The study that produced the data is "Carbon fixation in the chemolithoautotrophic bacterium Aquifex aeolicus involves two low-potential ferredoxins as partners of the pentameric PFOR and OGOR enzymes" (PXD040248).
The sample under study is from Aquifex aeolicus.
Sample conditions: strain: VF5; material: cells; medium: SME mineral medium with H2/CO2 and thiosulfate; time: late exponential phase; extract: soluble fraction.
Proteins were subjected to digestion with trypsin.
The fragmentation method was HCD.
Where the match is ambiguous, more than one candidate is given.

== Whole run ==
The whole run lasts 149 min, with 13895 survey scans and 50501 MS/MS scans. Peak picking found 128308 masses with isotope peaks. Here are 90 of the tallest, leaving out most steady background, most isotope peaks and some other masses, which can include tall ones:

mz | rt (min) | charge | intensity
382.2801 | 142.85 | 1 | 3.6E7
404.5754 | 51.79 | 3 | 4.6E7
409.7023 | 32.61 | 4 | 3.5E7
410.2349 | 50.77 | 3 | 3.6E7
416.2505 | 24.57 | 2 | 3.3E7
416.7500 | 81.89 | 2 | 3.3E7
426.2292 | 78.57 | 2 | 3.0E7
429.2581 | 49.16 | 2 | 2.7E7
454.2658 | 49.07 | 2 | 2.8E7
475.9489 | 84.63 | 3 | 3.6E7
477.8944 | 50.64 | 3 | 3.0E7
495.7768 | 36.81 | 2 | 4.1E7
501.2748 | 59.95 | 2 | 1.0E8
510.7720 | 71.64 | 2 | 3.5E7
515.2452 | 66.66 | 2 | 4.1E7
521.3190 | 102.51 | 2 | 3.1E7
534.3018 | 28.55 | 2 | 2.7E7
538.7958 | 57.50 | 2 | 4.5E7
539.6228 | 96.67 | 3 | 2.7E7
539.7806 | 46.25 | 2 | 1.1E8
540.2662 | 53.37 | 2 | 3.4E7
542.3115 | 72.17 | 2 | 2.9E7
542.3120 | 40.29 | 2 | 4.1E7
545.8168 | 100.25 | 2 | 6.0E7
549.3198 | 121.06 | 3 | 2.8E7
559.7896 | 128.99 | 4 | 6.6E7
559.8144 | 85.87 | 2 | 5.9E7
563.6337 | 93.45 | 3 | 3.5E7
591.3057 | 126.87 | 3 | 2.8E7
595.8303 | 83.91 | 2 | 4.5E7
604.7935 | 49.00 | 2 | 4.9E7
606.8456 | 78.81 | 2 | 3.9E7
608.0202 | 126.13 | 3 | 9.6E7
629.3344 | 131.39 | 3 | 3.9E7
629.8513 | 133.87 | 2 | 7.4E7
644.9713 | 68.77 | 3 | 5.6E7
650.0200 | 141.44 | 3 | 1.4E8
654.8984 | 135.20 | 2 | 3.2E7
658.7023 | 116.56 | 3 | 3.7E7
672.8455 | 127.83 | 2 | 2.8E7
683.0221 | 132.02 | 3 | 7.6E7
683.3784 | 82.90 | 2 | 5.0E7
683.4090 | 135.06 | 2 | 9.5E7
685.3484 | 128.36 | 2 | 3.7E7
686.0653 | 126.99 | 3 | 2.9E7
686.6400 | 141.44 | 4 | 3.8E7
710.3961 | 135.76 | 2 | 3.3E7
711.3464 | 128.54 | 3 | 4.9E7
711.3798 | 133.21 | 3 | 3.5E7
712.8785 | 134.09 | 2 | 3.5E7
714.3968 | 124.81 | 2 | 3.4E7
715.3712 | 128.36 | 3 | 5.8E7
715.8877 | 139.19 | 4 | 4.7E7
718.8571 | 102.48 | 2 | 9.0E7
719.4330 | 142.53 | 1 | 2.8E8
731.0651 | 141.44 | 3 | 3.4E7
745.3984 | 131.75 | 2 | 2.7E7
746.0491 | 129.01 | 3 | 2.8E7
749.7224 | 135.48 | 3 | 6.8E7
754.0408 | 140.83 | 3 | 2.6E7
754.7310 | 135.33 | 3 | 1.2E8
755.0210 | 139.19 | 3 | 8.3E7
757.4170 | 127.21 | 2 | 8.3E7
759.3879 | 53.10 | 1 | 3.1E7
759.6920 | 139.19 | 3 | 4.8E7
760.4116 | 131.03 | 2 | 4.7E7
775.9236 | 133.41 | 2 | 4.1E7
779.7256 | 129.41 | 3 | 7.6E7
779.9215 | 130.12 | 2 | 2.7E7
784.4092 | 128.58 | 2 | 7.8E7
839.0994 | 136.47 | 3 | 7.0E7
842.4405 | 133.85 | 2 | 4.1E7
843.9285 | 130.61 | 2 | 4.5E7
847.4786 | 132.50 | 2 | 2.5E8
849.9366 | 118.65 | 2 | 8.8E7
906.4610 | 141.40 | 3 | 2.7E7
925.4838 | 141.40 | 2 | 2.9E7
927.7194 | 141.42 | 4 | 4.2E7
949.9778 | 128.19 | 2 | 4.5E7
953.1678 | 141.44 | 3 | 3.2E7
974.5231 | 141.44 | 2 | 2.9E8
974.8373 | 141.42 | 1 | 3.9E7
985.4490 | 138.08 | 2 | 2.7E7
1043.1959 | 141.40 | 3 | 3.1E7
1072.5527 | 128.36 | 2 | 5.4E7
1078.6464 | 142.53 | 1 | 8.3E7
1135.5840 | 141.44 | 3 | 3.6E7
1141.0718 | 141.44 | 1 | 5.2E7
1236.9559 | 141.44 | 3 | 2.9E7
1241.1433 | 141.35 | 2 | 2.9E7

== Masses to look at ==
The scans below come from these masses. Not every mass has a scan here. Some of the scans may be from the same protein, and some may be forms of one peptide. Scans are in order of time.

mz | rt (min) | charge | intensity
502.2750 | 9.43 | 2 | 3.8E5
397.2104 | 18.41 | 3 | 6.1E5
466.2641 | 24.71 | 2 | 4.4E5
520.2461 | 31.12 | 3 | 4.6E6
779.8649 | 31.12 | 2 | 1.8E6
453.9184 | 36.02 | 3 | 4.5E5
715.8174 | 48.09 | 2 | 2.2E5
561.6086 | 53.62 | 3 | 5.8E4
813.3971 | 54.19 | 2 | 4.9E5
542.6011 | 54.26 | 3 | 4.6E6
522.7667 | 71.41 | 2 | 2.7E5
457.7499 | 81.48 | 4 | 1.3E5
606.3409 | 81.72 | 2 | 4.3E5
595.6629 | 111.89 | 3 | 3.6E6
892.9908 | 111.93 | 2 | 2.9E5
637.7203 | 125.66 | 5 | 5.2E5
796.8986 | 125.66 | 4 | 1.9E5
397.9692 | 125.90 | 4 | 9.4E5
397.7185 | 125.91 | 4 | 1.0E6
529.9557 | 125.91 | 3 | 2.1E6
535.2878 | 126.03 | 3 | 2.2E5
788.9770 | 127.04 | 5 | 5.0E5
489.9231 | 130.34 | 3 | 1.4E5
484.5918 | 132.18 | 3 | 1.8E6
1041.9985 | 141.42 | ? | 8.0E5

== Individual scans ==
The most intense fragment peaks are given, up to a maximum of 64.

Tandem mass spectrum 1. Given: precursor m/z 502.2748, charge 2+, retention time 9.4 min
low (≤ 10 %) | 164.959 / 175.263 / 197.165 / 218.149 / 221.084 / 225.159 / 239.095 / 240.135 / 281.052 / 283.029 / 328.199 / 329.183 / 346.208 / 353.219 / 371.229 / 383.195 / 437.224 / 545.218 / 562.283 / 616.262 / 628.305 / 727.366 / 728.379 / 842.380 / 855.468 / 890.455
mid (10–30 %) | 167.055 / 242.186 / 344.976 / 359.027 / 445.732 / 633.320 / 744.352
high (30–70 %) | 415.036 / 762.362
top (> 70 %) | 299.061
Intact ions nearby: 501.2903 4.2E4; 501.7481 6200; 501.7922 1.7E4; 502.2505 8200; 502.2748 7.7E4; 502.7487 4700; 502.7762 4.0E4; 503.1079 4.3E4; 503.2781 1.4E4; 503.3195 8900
What each peak is: 218.15 (y(2)+ +AK), 346.21 (y(3)+ +Q), 562.28 (y(5)+ +SE), 633.32 (y(6)+ +A), 762.36 (y(7)+ +E), 890.46 (y(8)+ +K), 445.73 (y(8)++), 242.19 (b(2)+ +LK), 371.23 (b(3)+ +E), 328.20 (y(3)-H2O+), 329.18 (y(3)-NH3+), 744.35 (y(7)-H2O+), 225.16 (b(2)-NH3+), 353.22 (b(3)-H2O+)
Call: LKEASEQAK - near certain, 99%

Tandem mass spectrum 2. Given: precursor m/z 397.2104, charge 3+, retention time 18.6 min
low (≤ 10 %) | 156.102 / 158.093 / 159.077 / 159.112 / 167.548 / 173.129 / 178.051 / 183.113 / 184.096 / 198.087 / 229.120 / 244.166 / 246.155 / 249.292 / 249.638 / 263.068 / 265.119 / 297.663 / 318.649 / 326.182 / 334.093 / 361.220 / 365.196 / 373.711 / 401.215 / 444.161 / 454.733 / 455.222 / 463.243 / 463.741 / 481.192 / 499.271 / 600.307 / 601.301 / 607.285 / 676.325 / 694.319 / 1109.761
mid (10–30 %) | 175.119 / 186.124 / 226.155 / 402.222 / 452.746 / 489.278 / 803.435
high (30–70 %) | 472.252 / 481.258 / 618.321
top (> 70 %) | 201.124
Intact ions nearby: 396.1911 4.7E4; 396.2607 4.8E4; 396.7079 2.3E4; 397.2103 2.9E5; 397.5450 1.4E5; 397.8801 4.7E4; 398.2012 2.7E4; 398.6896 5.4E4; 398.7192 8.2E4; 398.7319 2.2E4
What each peak is: 175.12 (y(1)+ +R), 361.22 (y(3)+ +SV), 489.28 (y(4)+ +Q), 618.32 (y(5)+ +E), 373.71 (y(6)++ +K), 803.44 (y(7)+ +G), 402.22 (y(7)++), 452.75 (y(8)++ +T), 481.26 (y(9)++ +G), 229.12 (b(2)+ +DL), 158.09 (y(1)-NH3+), 472.25 (y(4)-NH3+), 600.31 (y(5)-H2O+), 365.20 (y(6)-NH3++), 201.12 (a(2)+), 159.08 (internal-GT), 186.12 (internal-GK)
Call: DLGTGKEQSVR - near certain, 99%

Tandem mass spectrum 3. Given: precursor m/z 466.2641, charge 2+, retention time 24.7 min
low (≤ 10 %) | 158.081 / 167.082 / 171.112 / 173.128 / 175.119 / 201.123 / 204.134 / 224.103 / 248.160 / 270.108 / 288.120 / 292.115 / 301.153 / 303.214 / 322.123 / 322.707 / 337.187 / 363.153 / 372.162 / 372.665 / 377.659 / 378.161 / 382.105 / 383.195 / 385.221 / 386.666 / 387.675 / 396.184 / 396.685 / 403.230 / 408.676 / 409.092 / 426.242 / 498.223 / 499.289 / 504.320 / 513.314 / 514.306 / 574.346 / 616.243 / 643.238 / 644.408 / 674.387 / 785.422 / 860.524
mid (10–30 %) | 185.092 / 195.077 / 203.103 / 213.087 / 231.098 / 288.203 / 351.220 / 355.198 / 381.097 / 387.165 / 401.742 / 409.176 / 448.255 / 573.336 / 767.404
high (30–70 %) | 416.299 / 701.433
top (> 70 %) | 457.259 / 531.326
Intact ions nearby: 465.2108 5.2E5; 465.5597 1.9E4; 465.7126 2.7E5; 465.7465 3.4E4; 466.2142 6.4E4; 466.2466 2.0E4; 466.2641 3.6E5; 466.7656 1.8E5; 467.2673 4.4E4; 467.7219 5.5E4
What each peak is: 303.21 (y(2)+ +RK), 416.30 (y(3)+ +L), 531.33 (y(4)+ +D), 644.41 (y(5)+ +I), 322.71 (y(5)++), 701.43 (y(6)+ +G), 351.22 (y(6)++), 401.74 (y(7)++ +T), 231.10 (b(2)+ +ET), 288.12 (b(3)+ +G), 785.42 (b(7)+), 513.31 (y(4)-H2O+), 514.31 (y(4)-NH3+), 213.09 (b(2)-H2O+), 270.11 (b(3)-H2O+), 383.20 (b(4)-H2O+), 498.22 (b(5)-H2O+), 767.40 (b(7)-H2O+), 203.10 (a(2)+), 457.26 (p-H2O++), 171.11 (internal-GI), 385.22 (internal-DLR)
Call: ETGIDLRK - near certain, 99%

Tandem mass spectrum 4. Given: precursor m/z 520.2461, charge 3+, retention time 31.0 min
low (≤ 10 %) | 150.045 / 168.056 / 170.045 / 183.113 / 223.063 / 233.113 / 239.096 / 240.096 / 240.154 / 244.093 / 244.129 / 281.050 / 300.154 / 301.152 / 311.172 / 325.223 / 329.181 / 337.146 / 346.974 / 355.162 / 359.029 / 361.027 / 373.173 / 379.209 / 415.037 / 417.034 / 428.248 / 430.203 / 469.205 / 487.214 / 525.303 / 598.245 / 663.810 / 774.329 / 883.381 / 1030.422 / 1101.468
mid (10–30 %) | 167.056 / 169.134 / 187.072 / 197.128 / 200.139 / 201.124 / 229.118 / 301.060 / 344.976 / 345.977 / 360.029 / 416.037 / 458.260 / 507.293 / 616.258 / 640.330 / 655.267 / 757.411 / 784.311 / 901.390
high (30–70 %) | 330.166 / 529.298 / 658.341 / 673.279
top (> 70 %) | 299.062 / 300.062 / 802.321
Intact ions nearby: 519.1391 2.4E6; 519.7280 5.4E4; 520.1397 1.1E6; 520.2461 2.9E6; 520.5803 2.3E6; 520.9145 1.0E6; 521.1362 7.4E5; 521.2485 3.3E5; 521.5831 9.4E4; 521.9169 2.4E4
What each peak is: 233.11 (y(2)+ +VD), 330.17 (y(3)+ +P), 458.26 (y(4)+ +K), 529.30 (y(5)+ +A), 658.34 (y(6)+ +E), 757.41 (y(7)+ +V), 379.21 (y(7)++), 244.13 (b(2)+ +KD), 373.17 (b(3)+ +E), 487.21 (b(5)+ +GG), 616.26 (b(6)+ +E), 673.28 (b(7)+ +G), 337.15 (b(7)++), 802.32 (b(8)+ +E), 901.39 (b(9)+ +V), 1101.47 (b(11)+ +EA), 663.81 (b(13)++ +KP), 640.33 (y(6)-H2O+), 355.16 (b(3)-H2O+), 469.21 (b(5)-H2O+), 598.25 (b(6)-H2O+), 655.27 (b(7)-H2O+), 784.31 (b(8)-H2O+), 883.38 (b(9)-H2O+), 774.33 (a(8)+), 169.13 (internal-PV-CO), 187.07 (internal-EG), 197.13 (internal-PV), 200.14 (internal-AK), 201.12 (internal-EV-CO), 229.12 (internal-EV), 244.09 (internal-EGG), 300.15 (internal-VEA), 311.17 (internal-EAK-H2O), 325.22 (internal-KPV), 329.18 (internal-EAK), 428.25 (internal-VEAK)
Call: KDEGGEGEVEAKPVD - near certain, 99%

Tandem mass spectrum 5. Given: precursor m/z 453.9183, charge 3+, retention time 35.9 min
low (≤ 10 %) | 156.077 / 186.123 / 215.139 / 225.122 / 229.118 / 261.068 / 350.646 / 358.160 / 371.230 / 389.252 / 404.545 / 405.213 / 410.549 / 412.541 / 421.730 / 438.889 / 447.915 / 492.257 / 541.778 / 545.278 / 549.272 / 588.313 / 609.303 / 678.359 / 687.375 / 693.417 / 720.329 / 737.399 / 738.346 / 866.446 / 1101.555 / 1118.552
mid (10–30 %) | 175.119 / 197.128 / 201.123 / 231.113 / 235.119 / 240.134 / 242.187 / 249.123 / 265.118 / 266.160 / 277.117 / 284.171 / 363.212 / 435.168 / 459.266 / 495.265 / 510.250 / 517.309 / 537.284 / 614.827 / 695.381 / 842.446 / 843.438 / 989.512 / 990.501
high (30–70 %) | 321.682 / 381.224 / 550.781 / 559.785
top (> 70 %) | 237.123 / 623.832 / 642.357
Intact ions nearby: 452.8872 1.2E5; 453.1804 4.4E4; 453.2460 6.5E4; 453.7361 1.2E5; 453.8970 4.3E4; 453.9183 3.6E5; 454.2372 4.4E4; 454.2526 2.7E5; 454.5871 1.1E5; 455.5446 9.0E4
What each peak is: 284.17 (y(2)+ +HK), 381.22 (y(3)+ +P), 695.38 (y(6)+ +GKE), 842.45 (y(7)+ +F), 421.73 (y(7)++), 989.51 (y(8)+ +F), 495.27 (y(8)++), 1118.55 (y(9)+ +E), 559.79 (y(9)++), 623.83 (y(10)++ +K), 242.19 (b(2)+ +IK), 371.23 (b(3)+ +E), 266.16 (y(2)-H2O+), 363.21 (y(3)-H2O+), 492.26 (y(4)-H2O+), 678.36 (y(6)-NH3+), 550.78 (y(9)-H2O++), 614.83 (y(10)-H2O++), 447.92 (p-H2O+++), 405.21 (internal-KEF)
Call: IKEFFGKEPHK - near certain, 99%

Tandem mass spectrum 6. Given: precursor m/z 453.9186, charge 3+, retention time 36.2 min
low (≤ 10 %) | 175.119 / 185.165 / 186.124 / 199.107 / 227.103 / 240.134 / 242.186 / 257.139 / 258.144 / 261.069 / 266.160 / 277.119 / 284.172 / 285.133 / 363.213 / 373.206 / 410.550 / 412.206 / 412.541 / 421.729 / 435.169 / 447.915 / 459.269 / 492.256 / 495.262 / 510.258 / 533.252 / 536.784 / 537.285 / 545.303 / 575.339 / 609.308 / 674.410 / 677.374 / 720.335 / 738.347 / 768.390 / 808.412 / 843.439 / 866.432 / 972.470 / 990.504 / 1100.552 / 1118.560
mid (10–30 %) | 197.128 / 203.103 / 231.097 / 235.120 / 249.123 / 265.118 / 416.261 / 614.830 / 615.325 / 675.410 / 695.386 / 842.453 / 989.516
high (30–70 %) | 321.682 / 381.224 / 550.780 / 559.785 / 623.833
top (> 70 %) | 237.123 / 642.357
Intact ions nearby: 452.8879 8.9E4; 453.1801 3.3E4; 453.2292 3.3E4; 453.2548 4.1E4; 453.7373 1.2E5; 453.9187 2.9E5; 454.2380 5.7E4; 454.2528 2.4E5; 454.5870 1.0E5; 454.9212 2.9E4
The same precursor as scan 5 and at about the same time. The peaks in common include that scan's y(6)+, y(7)+, y(7)++, y(8)+, y(8)++, y(9)+, y(9)++ and y(10)++.
What each peak is: 284.17 (y(2)+ +HK), 381.22 (y(3)+ +P), 695.39 (y(6)+ +GKE), 842.45 (y(7)+ +F), 421.73 (y(7)++), 989.52 (y(8)+ +F), 495.26 (y(8)++), 1118.56 (y(9)+ +E), 559.79 (y(9)++), 623.83 (y(10)++ +K), 242.19 (b(2)+ +IK), 266.16 (y(2)-H2O+), 363.21 (y(3)-H2O+), 492.26 (y(4)-H2O+), 677.37 (y(6)-H2O+), 1100.55 (y(9)-H2O+), 550.78 (y(9)-H2O++), 614.83 (y(10)-H2O++), 615.33 (y(10)-NH3++), 447.92 (p-H2O+++)
Call: IKEFFGKEPHK - near certain, 99%

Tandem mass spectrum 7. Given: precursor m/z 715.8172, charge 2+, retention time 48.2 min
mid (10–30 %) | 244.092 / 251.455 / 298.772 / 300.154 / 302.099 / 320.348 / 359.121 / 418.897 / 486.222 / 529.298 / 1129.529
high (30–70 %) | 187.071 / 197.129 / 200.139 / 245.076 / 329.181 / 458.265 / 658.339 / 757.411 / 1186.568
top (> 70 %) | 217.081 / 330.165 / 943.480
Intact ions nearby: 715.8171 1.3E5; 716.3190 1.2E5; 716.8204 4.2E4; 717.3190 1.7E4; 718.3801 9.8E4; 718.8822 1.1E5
Compared with scan 4, this peptide measures about 128.10 Da lighter. The peaks in common include scan 4's y(3)+, y(4)+, y(5)+, y(6)+ and y(7)+. Moved by the same mass: scan 4's b(3)+ to 245.08 (b(2)+ here), b(5)+ to 359.12 (b(4)+ here).
What each peak is: 330.17 (y(3)+ +PVD), 458.27 (y(4)+ +K), 529.30 (y(5)+ +A), 658.34 (y(6)+ +E), 757.41 (y(7)+ +V), 943.48 (y(9)+ +GE), 1129.53 (y(11)+ +GE), 1186.57 (y(12)+ +G), 245.08 (b(2)+ +DE), 302.10 (b(3)+ +G), 359.12 (b(4)+ +G), 217.08 (a(2)+), 187.07 (internal-EG), 197.13 (internal-PV), 200.14 (internal-AK), 244.09 (internal-EGG), 300.15 (internal-VEA), 329.18 (internal-EAK)
Call: DEGGEGEVEAKPVD - near certain, 99%

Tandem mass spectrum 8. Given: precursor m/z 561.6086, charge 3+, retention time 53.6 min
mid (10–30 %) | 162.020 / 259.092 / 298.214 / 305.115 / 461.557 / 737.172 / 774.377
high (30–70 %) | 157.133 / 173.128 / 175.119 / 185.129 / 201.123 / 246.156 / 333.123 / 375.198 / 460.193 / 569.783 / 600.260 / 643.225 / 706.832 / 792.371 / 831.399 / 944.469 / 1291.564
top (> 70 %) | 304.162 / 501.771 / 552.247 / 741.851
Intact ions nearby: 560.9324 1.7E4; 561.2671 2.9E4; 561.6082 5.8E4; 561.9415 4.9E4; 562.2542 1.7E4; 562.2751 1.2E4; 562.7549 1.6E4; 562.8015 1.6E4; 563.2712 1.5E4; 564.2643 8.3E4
What each peak is: 175.12 (y(1)+ +R), 304.16 (y(2)+ +E), 774.38 (y(7)+), 831.40 (y(8)+ +G), 944.47 (y(9)+ +L), 569.78 (y(10)++ +H[Carbamidomethyl]), 741.85 (y(14)++), 792.37 (y(15)++ +T), 201.12 (b(2)+ +VT), 173.13 (a(2)+)
Call: VTAGDTH[Carbamidomethyl]LGGANIDER - likely, 70%

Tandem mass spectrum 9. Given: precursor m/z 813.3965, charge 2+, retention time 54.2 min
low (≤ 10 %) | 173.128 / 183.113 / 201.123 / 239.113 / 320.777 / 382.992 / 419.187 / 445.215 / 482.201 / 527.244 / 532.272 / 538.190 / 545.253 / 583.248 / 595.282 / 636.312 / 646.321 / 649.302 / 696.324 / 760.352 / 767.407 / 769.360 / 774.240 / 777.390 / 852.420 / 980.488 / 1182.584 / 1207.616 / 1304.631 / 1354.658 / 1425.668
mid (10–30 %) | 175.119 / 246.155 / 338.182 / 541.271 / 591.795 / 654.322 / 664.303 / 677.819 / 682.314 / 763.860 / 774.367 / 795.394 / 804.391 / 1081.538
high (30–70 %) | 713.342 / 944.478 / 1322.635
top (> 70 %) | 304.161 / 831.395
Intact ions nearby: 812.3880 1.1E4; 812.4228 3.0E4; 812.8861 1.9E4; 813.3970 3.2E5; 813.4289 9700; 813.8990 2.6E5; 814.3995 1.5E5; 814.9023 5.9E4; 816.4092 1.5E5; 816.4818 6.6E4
What each peak is: 175.12 (y(1)+ +R), 304.16 (y(2)+ +E), 419.19 (y(3)+ +D), 532.27 (y(4)+ +I), 646.32 (y(5)+ +N), 774.37 (y(7)+ +GA), 831.40 (y(8)+ +G), 944.48 (y(9)+ +L), 1081.54 (y(10)+ +H), 541.27 (y(10)++), 1182.58 (y(11)+ +T), 591.80 (y(11)++), 649.30 (y(12)++ +D), 677.82 (y(13)++ +G), 1425.67 (y(14)+ +A), 713.34 (y(14)++), 763.86 (y(15)++ +T), 201.12 (b(2)+ +VT), 545.25 (b(6)+), 682.31 (b(7)+ +H), 795.39 (b(8)+ +L), 852.42 (b(9)+ +G), 980.49 (b(11)+ +GA), 1207.62 (b(13)+ +NI), 1322.64 (b(14)+ +D), 183.11 (b(2)-H2O+), 527.24 (b(6)-H2O+), 664.30 (b(7)-H2O+), 777.39 (b(8)-H2O+), 1304.63 (b(14)-H2O+), 173.13 (a(2)+), 654.32 (a(7)+), 767.41 (a(8)+), 804.39 (p-H2O++), 239.11 (internal-TH)
Call: VTAGDTHLGGANIDER - near certain, 99%

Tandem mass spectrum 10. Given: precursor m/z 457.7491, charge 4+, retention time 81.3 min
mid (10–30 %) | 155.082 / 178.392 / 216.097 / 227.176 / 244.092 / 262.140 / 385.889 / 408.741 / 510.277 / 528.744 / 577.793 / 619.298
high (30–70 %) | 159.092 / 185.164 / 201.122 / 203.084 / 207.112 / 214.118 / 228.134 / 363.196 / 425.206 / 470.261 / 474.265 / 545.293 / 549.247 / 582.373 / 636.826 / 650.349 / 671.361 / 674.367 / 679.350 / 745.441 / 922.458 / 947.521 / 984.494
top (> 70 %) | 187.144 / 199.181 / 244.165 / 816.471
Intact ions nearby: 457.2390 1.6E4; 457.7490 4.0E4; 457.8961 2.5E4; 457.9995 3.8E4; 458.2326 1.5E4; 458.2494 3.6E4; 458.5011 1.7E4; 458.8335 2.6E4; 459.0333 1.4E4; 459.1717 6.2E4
What each peak is: 582.37 (y(5)+), 745.44 (y(6)+ +Y), 816.47 (y(7)+ +A), 408.74 (y(7)++), 947.52 (y(8)+ +M), 474.27 (y(8)++), 545.29 (y(10)++ +AA), 227.18 (b(2)+ +IL), 470.26 (b(4)+ +NE), 671.36 (y(13)-NH3++), 650.35 (b(6)-H2O+), 199.18 (a(2)+), 214.12 (internal-AAA)
Call: ILNEPTAAAMAYGLHKK - very likely, 90%

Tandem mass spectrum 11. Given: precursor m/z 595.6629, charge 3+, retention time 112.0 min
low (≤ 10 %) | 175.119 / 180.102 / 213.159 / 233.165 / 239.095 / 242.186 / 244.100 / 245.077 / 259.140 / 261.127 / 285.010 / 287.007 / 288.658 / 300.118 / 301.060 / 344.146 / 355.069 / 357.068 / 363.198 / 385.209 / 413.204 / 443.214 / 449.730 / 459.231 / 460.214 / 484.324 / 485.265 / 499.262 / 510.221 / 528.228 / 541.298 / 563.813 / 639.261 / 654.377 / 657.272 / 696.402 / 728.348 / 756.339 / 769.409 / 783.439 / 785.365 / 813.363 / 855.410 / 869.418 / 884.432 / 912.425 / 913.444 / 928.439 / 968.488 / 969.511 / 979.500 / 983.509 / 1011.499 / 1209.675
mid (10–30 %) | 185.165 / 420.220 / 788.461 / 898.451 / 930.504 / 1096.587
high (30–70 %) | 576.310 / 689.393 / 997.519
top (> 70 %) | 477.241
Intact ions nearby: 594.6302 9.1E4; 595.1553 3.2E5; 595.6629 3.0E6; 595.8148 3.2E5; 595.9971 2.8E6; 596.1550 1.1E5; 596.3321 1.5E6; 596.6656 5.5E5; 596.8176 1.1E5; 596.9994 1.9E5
What each peak is: 175.12 (y(1)+ +R), 363.20 (y(3)+ +ST), 420.22 (y(4)+ +G), 477.24 (y(5)+ +G), 576.31 (y(6)+ +V), 288.66 (y(6)++), 689.39 (y(7)+ +L), 788.46 (y(8)+ +V), 242.19 (b(2)+ +LK), 541.30 (b(5)+ +PSD), 654.38 (b(6)+ +I), 769.41 (b(7)+ +D), 385.21 (b(7)++), 898.45 (b(8)+ +E), 449.73 (b(8)++), 997.52 (b(9)+ +V), 499.26 (b(9)++), 1096.59 (b(10)+ +V), 1209.68 (b(11)+ +L), 259.14 (y(2)-NH3+), 459.23 (y(5)-H2O+), 460.21 (y(5)-NH3+), 979.50 (b(9)-H2O+), 185.17 (internal-VL-CO), 213.16 (internal-VL), 245.08 (internal-DE), 300.12 (internal-PSD), 344.15 (internal-DID), 413.20 (internal-PSDI), 443.21 (internal-DEVV), 528.23 (internal-PSDID), 657.27 (internal-PSDIDE)
Call: LKPSDIDEVVLVGGSTR - near certain, 99%
Probable co-eluting peptide: LM[Oxidation]FSPDPLVR, 2+, precursor 595.82. Ions: 261.13 (b(2)+), 484.32 (y(4)+), 696.40 (y(6)+), 783.44 (y(7)+), 930.50 (y(8)+)

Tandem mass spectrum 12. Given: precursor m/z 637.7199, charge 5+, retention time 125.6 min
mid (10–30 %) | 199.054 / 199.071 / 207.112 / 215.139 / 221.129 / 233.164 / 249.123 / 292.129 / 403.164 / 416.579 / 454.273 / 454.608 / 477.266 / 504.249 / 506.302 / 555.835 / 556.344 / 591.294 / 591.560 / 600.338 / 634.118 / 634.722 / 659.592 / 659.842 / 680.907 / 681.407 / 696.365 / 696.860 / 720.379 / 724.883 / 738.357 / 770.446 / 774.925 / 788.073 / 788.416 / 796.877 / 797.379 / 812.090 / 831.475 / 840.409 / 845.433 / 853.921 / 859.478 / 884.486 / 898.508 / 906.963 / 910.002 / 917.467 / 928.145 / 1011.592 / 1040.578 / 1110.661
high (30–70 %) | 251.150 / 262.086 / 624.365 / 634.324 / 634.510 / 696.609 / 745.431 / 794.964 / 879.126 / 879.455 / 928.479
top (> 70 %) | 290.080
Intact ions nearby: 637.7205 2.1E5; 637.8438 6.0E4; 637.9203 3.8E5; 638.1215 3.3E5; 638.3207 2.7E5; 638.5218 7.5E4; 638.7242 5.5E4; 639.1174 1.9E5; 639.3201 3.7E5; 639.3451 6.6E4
What each peak is: 770.45 (y(7)+), 898.51 (y(8)+ +Q), 1011.59 (y(9)+ +L), 506.30 (y(9)++), 1110.66 (y(10)+ +V), 555.84 (y(10)++), 624.37 (y(11)++ +H), 416.58 (y(11)+++), 680.91 (y(12)++ +I), 454.27 (y(12)+++), 745.43 (y(13)++ +E), 794.96 (y(14)++ +V), 859.48 (y(15)++ +E), 910.00 (y(16)++ +T), 788.07 (y(20)+++), 845.43 (y(22)+++ +TA), 879.13 (y(23)+++ +T), 928.15 (y(24)+++ +F), 290.08 (b(2)+ +C[Carbamidomethyl]E), 403.16 (b(3)+ +I), 262.09 (a(2)+), 634.12 (p-H2O^5), 634.32 (p-NH3^5), 221.13 (internal-FT-CO), 249.12 (internal-FT), 251.15 (internal-IH), 292.13 (internal-YQ), 454.61 (y(12)+++ isotope), 681.41 (y(12)++ isotope), 879.46 (y(23)+++ isotope), 928.48 (y(24)+++ isotope)
Call: C[Carbamidomethyl]EIFTTAHDYQTEVEIHVLQGERPLAK - near certain, 99%

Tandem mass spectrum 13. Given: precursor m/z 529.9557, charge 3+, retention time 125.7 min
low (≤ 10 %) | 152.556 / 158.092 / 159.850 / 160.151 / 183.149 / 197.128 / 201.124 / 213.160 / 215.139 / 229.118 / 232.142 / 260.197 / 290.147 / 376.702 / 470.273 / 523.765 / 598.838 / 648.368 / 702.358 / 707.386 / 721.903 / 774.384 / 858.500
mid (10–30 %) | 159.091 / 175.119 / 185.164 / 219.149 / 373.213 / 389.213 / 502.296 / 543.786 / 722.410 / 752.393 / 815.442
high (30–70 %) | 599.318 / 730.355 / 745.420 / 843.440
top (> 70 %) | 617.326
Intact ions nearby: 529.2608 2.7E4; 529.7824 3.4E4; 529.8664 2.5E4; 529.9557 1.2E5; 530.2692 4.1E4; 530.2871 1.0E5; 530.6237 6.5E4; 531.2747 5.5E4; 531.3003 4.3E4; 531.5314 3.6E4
What each peak is: 175.12 (y(1)+ +R), 290.15 (y(2)+ +D), 389.21 (y(3)+ +V), 502.30 (y(4)+ +I), 617.33 (y(5)+ +D), 745.42 (y(6)+ +K), 373.21 (y(6)++), 858.50 (y(7)+ +I), 470.27 (b(4)+), 599.32 (b(5)+ +E), 730.36 (b(6)+ +M), 843.44 (b(7)+ +I), 543.79 (b(9)++ +KD), 707.39 (b(12)++ +IVD), 158.09 (y(1)-NH3+), 702.36 (a(6)+), 815.44 (a(7)+), 185.16 (internal-IV-CO), 201.12 (internal-DI-CO), 213.16 (internal-IV), 229.12 (internal-DI)
Call: ARLEEMIKDIVDR - near certain, 99%

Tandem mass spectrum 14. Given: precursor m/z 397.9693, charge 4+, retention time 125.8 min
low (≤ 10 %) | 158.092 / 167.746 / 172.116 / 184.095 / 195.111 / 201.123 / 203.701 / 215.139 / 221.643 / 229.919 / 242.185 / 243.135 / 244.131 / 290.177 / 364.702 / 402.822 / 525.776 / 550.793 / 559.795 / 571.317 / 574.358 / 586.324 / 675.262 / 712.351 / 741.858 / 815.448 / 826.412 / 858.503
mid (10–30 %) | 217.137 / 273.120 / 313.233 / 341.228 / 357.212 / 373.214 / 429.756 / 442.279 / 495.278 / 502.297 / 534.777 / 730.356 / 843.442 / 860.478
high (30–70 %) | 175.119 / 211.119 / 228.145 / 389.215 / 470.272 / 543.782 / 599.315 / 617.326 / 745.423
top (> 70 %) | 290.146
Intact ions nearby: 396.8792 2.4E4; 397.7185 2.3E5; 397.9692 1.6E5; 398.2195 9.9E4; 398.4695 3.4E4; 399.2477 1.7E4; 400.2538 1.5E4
What each peak is: 175.12 (y(1)+ +R), 290.15 (y(2)+ +D), 389.22 (y(3)+ +V), 195.11 (y(3)++), 502.30 (y(4)+ +I), 617.33 (y(5)+ +D), 745.42 (y(6)+ +K), 373.21 (y(6)++), 858.50 (y(7)+ +I), 429.76 (y(7)++), 495.28 (y(8)++ +M), 559.80 (y(9)++ +E), 228.15 (b(2)+ +AR), 341.23 (b(3)+ +L), 470.27 (b(4)+ +E), 599.32 (b(5)+ +E), 730.36 (b(6)+ +M), 843.44 (b(7)+ +I), 543.78 (b(9)++ +KD), 158.09 (y(1)-NH3+), 273.12 (y(2)-NH3+), 364.70 (y(6)-NH3++), 550.79 (y(9)-H2O++), 211.12 (b(2)-NH3+), 712.35 (b(6)-H2O+), 826.41 (b(7)-NH3+), 534.78 (b(9)-H2O++), 313.23 (a(3)+), 442.28 (a(4)+), 571.32 (a(5)+), 815.45 (a(7)+), 215.14 (internal-LE-CO), 242.19 (internal-IK), 243.14 (internal-LE), 244.13 (internal-KD), 357.21 (internal-IKD)
Call: ARLEEMIKDIVDR via the M+1 peak - near certain, 99%

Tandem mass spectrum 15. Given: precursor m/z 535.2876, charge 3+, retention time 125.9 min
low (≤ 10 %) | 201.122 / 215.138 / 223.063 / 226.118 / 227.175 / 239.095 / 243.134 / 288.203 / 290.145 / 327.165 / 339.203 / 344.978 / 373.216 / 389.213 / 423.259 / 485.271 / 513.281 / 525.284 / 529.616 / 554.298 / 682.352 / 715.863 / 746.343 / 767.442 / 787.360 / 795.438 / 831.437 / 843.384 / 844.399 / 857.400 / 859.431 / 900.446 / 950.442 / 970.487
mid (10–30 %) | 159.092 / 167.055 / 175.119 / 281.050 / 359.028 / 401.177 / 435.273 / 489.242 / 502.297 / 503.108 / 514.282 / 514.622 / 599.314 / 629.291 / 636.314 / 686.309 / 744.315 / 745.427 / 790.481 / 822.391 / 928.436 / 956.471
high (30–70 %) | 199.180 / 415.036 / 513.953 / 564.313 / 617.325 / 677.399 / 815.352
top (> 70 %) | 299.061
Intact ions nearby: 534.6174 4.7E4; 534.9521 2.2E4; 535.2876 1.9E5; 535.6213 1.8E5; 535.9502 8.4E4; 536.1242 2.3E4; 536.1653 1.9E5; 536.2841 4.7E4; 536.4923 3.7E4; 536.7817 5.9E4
Relative to scan 13, the neutral mass is about 16.00 Da heavier. Recurring here: scan 13's b(5)+, y(1)+, y(2)+, y(3)+, y(4)+, y(5)+, y(6)+ and y(6)++. Shifted by that mass: that scan's b(6)+ to 746.34, b(7)+ to 859.43.
What each peak is: 175.12 (y(1)+ +R), 290.15 (y(2)+ +D), 389.21 (y(3)+ +V), 502.30 (y(4)+ +I), 617.33 (y(5)+ +D), 745.43 (y(6)+ +K), 373.22 (y(6)++), 599.31 (b(5)+), 746.34 (b(6)+ +M[Oxidation]), 859.43 (b(7)+ +I), 485.27 (y(4)-NH3+), 682.35 (b(6)-CH4SO+), 795.44 (b(7)-CH4SO+), 831.44 (a(7)+), 513.95 (p-CH4SO+++), 529.62 (p-NH3+++)
Call: ARLEEM[Oxidation]IKDIVDR - near certain, 99%

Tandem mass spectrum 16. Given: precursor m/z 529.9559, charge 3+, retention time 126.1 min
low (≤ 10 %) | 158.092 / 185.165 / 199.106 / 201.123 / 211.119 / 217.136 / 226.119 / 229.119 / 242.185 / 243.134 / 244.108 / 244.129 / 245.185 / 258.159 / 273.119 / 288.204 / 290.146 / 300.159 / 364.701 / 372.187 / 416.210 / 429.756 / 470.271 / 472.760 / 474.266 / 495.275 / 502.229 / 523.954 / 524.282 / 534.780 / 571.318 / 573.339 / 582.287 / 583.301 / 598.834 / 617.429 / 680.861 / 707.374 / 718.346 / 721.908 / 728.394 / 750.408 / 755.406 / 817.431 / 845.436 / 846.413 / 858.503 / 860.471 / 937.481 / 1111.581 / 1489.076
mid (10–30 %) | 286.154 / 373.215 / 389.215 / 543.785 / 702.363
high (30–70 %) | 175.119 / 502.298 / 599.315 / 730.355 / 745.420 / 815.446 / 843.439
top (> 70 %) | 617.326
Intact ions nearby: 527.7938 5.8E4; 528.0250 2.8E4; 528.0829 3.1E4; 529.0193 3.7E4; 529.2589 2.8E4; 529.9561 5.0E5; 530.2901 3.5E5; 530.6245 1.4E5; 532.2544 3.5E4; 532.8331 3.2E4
Same precursor as scan 13 and at about the same time. Shared peaks include that scan's y(1)+, y(2)+, y(3)+, y(4)+, y(5)+, y(6)+, y(6)++ and y(7)+.
What each peak is: 175.12 (y(1)+ +R), 290.15 (y(2)+ +D), 389.22 (y(3)+ +V), 502.30 (y(4)+ +I), 617.33 (y(5)+ +D), 745.42 (y(6)+ +K), 373.22 (y(6)++), 858.50 (y(7)+ +I), 429.76 (y(7)++), 495.28 (y(8)++ +M), 680.86 (y(11)++ +LEE), 470.27 (b(4)+), 599.32 (b(5)+ +E), 300.16 (b(5)++), 730.36 (b(6)+ +M), 843.44 (b(7)+ +I), 543.79 (b(9)++ +KD), 707.37 (b(12)++ +IVD), 158.09 (y(1)-NH3+), 273.12 (y(2)-NH3+), 372.19 (y(3)-NH3+), 728.39 (y(6)-NH3+), 364.70 (y(6)-NH3++), 211.12 (b(2)-NH3+), 582.29 (b(5)-NH3+), 534.78 (b(9)-H2O++), 571.32 (a(5)+), 702.36 (a(6)+), 815.45 (a(7)+), 523.95 (p-H2O+++), 524.28 (p-NH3+++), 201.12 (internal-DI-CO), 229.12 (internal-DI), 242.19 (internal-IK), 243.13 (internal-LE), 244.13 (internal-KD)
Call: ARLEEMIKDIVDR - near certain, 99%

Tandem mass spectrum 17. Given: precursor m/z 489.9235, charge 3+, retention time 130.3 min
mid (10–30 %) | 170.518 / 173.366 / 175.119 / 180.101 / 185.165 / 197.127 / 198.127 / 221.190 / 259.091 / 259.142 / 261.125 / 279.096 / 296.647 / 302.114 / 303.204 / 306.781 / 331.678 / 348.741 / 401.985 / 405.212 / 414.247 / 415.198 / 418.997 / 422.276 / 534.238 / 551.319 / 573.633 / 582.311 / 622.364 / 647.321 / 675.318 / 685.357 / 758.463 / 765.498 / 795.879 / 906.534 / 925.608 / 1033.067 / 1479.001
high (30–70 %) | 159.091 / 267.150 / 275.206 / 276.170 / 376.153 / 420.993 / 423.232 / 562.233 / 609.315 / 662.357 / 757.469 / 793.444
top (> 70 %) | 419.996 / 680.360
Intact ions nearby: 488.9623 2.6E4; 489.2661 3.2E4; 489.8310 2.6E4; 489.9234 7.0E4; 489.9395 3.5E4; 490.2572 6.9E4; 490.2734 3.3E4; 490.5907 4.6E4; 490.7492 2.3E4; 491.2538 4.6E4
What each peak is: 275.21 (y(2)+ +KK), 422.28 (y(3)+ +F), 551.32 (y(4)+ +E), 680.36 (y(5)+ +E), 793.44 (y(6)+ +I), 906.53 (y(7)+ +L), 261.13 (b(2)+ +IM[Oxidation]), 376.15 (b(3)+ +D), 562.23 (b(4)+ +W), 675.32 (b(5)+ +L), 662.36 (y(5)-H2O+), 331.68 (y(5)-H2O++), 197.13 (b(2)-CH4SO+), 534.24 (a(4)+), 647.32 (a(5)+), 405.21 (internal-EFK), 415.20 (internal-DWL), 159.09 (W immonium)
Call: IM[Oxidation]DWLIEEFKK - near certain, 99%

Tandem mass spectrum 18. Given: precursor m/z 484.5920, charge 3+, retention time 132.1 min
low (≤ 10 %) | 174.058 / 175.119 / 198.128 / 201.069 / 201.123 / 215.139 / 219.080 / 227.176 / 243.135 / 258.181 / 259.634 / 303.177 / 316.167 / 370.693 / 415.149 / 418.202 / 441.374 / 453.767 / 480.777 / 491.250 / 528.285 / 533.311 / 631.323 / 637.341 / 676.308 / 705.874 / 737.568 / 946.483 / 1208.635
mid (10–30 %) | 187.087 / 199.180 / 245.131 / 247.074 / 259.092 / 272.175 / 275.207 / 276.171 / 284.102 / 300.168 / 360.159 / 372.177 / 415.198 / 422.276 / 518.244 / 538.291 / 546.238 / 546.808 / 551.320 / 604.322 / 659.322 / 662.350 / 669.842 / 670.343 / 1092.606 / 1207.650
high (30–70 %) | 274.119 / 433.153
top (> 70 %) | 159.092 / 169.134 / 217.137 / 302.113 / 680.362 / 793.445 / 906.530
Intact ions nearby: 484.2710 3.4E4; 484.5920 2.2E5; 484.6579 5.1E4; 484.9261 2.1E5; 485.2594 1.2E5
Against scan 17, the neutral mass is about 15.99 Da lighter. The peaks in common include that scan's y(2)+, y(3)+, y(4)+, y(5)+, y(6)+ and y(7)+. Moved by the same mass: that scan's b(2)+ to 245.13, b(3)+ to 360.16, b(4)+ to 546.24, b(5)+ to 659.32.
What each peak is: 275.21 (y(2)+ +KK), 422.28 (y(3)+ +F), 551.32 (y(4)+ +E), 680.36 (y(5)+ +E), 793.45 (y(6)+ +I), 906.53 (y(7)+ +L), 453.77 (y(7)++), 1092.61 (y(8)+ +W), 546.81 (y(8)++), 604.32 (y(9)++ +D), 669.84 (y(10)++ +M), 245.13 (b(2)+ +IM), 360.16 (b(3)+ +D), 546.24 (b(4)+ +W), 659.32 (b(5)+ +L), 258.18 (y(2)-NH3+), 533.31 (y(4)-H2O+), 662.35 (y(5)-H2O+), 538.29 (y(8)-NH3++), 217.14 (a(2)+), 518.24 (a(4)+), 631.32 (a(5)+), 199.18 (internal-LI-CO), 215.14 (internal-IE-CO), 219.08 (internal-MD-CO), 227.18 (internal-LI), 243.14 (internal-IE), 247.07 (internal-MD), 259.09 (internal-EE), 272.18 (internal-WL-CO), 274.12 (internal-DW-CO), 276.17 (internal-FK), 300.17 (internal-WL), 302.11 (internal-DW), 372.18 (internal-IEE), 415.20 (internal-DWL), 433.15 (internal-MDW), 528.29 (internal-DWLI), 159.09 (W immonium), 670.34 (y(10)++ isotope)
Call: IMDWLIEEFKK - near certain, 99%

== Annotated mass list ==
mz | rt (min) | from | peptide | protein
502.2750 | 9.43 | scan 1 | LKEASEQAK | dnaK
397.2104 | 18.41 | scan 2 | DLGTGKEQSVR | dnaK
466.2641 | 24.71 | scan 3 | ETGIDLRK | dnaK
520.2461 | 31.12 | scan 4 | KDEGGEGEVEAKPVD | dnaK
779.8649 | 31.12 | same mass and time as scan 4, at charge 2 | KDEGGEGEVEAKPVD | dnaK
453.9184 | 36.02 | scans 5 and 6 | IKEFFGKEPHK | dnaK
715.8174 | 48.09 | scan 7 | DEGGEGEVEAKPVD | dnaK
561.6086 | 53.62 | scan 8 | VTAGDTH[Carbamidomethyl]LGGANIDER (uncertain) | dnaK, if the peptide is right
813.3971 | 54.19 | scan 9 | VTAGDTHLGGANIDER | dnaK
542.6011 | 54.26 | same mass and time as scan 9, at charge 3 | VTAGDTHLGGANIDER | dnaK
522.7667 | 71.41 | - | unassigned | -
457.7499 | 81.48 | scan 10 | ILNEPTAAAMAYGLHKK | dnaK
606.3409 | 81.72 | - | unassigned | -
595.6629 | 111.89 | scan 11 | LKPSDIDEVVLVGGSTR | dnaK
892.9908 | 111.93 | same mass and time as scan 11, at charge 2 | LKPSDIDEVVLVGGSTR | dnaK
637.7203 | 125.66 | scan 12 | C[Carbamidomethyl]EIFTTAHDYQTEVEIHVLQGERPLAK | dnaK
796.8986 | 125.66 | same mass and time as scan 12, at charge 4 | C[Carbamidomethyl]EIFTTAHDYQTEVEIHVLQGERPLAK | dnaK
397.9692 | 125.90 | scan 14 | ARLEEMIKDIVDR via the M+1 peak | dnaK
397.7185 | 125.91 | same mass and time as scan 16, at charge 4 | ARLEEMIKDIVDR | dnaK
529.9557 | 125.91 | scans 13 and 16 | ARLEEMIKDIVDR | dnaK
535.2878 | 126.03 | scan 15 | ARLEEM[Oxidation]IKDIVDR | dnaK
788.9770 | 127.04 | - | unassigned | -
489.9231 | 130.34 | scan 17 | IM[Oxidation]DWLIEEFKK | dnaK
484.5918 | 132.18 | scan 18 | IMDWLIEEFKK | dnaK
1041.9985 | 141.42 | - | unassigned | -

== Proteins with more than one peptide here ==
- Scans 1, 2, 3, 4, 5, 6, 7, 9, 10, 11, 12, 13, 14, 15, 16, 17 and 18: 12 peptides of Chaperone protein DnaK (dnaK, O67118). These scans cover residues 172-188, 219-253, 261-269, 304-316, 330-346, 354-364, 424-450, 491-501 and 618-632 of its 632 residues. Scan 8 may belong here too.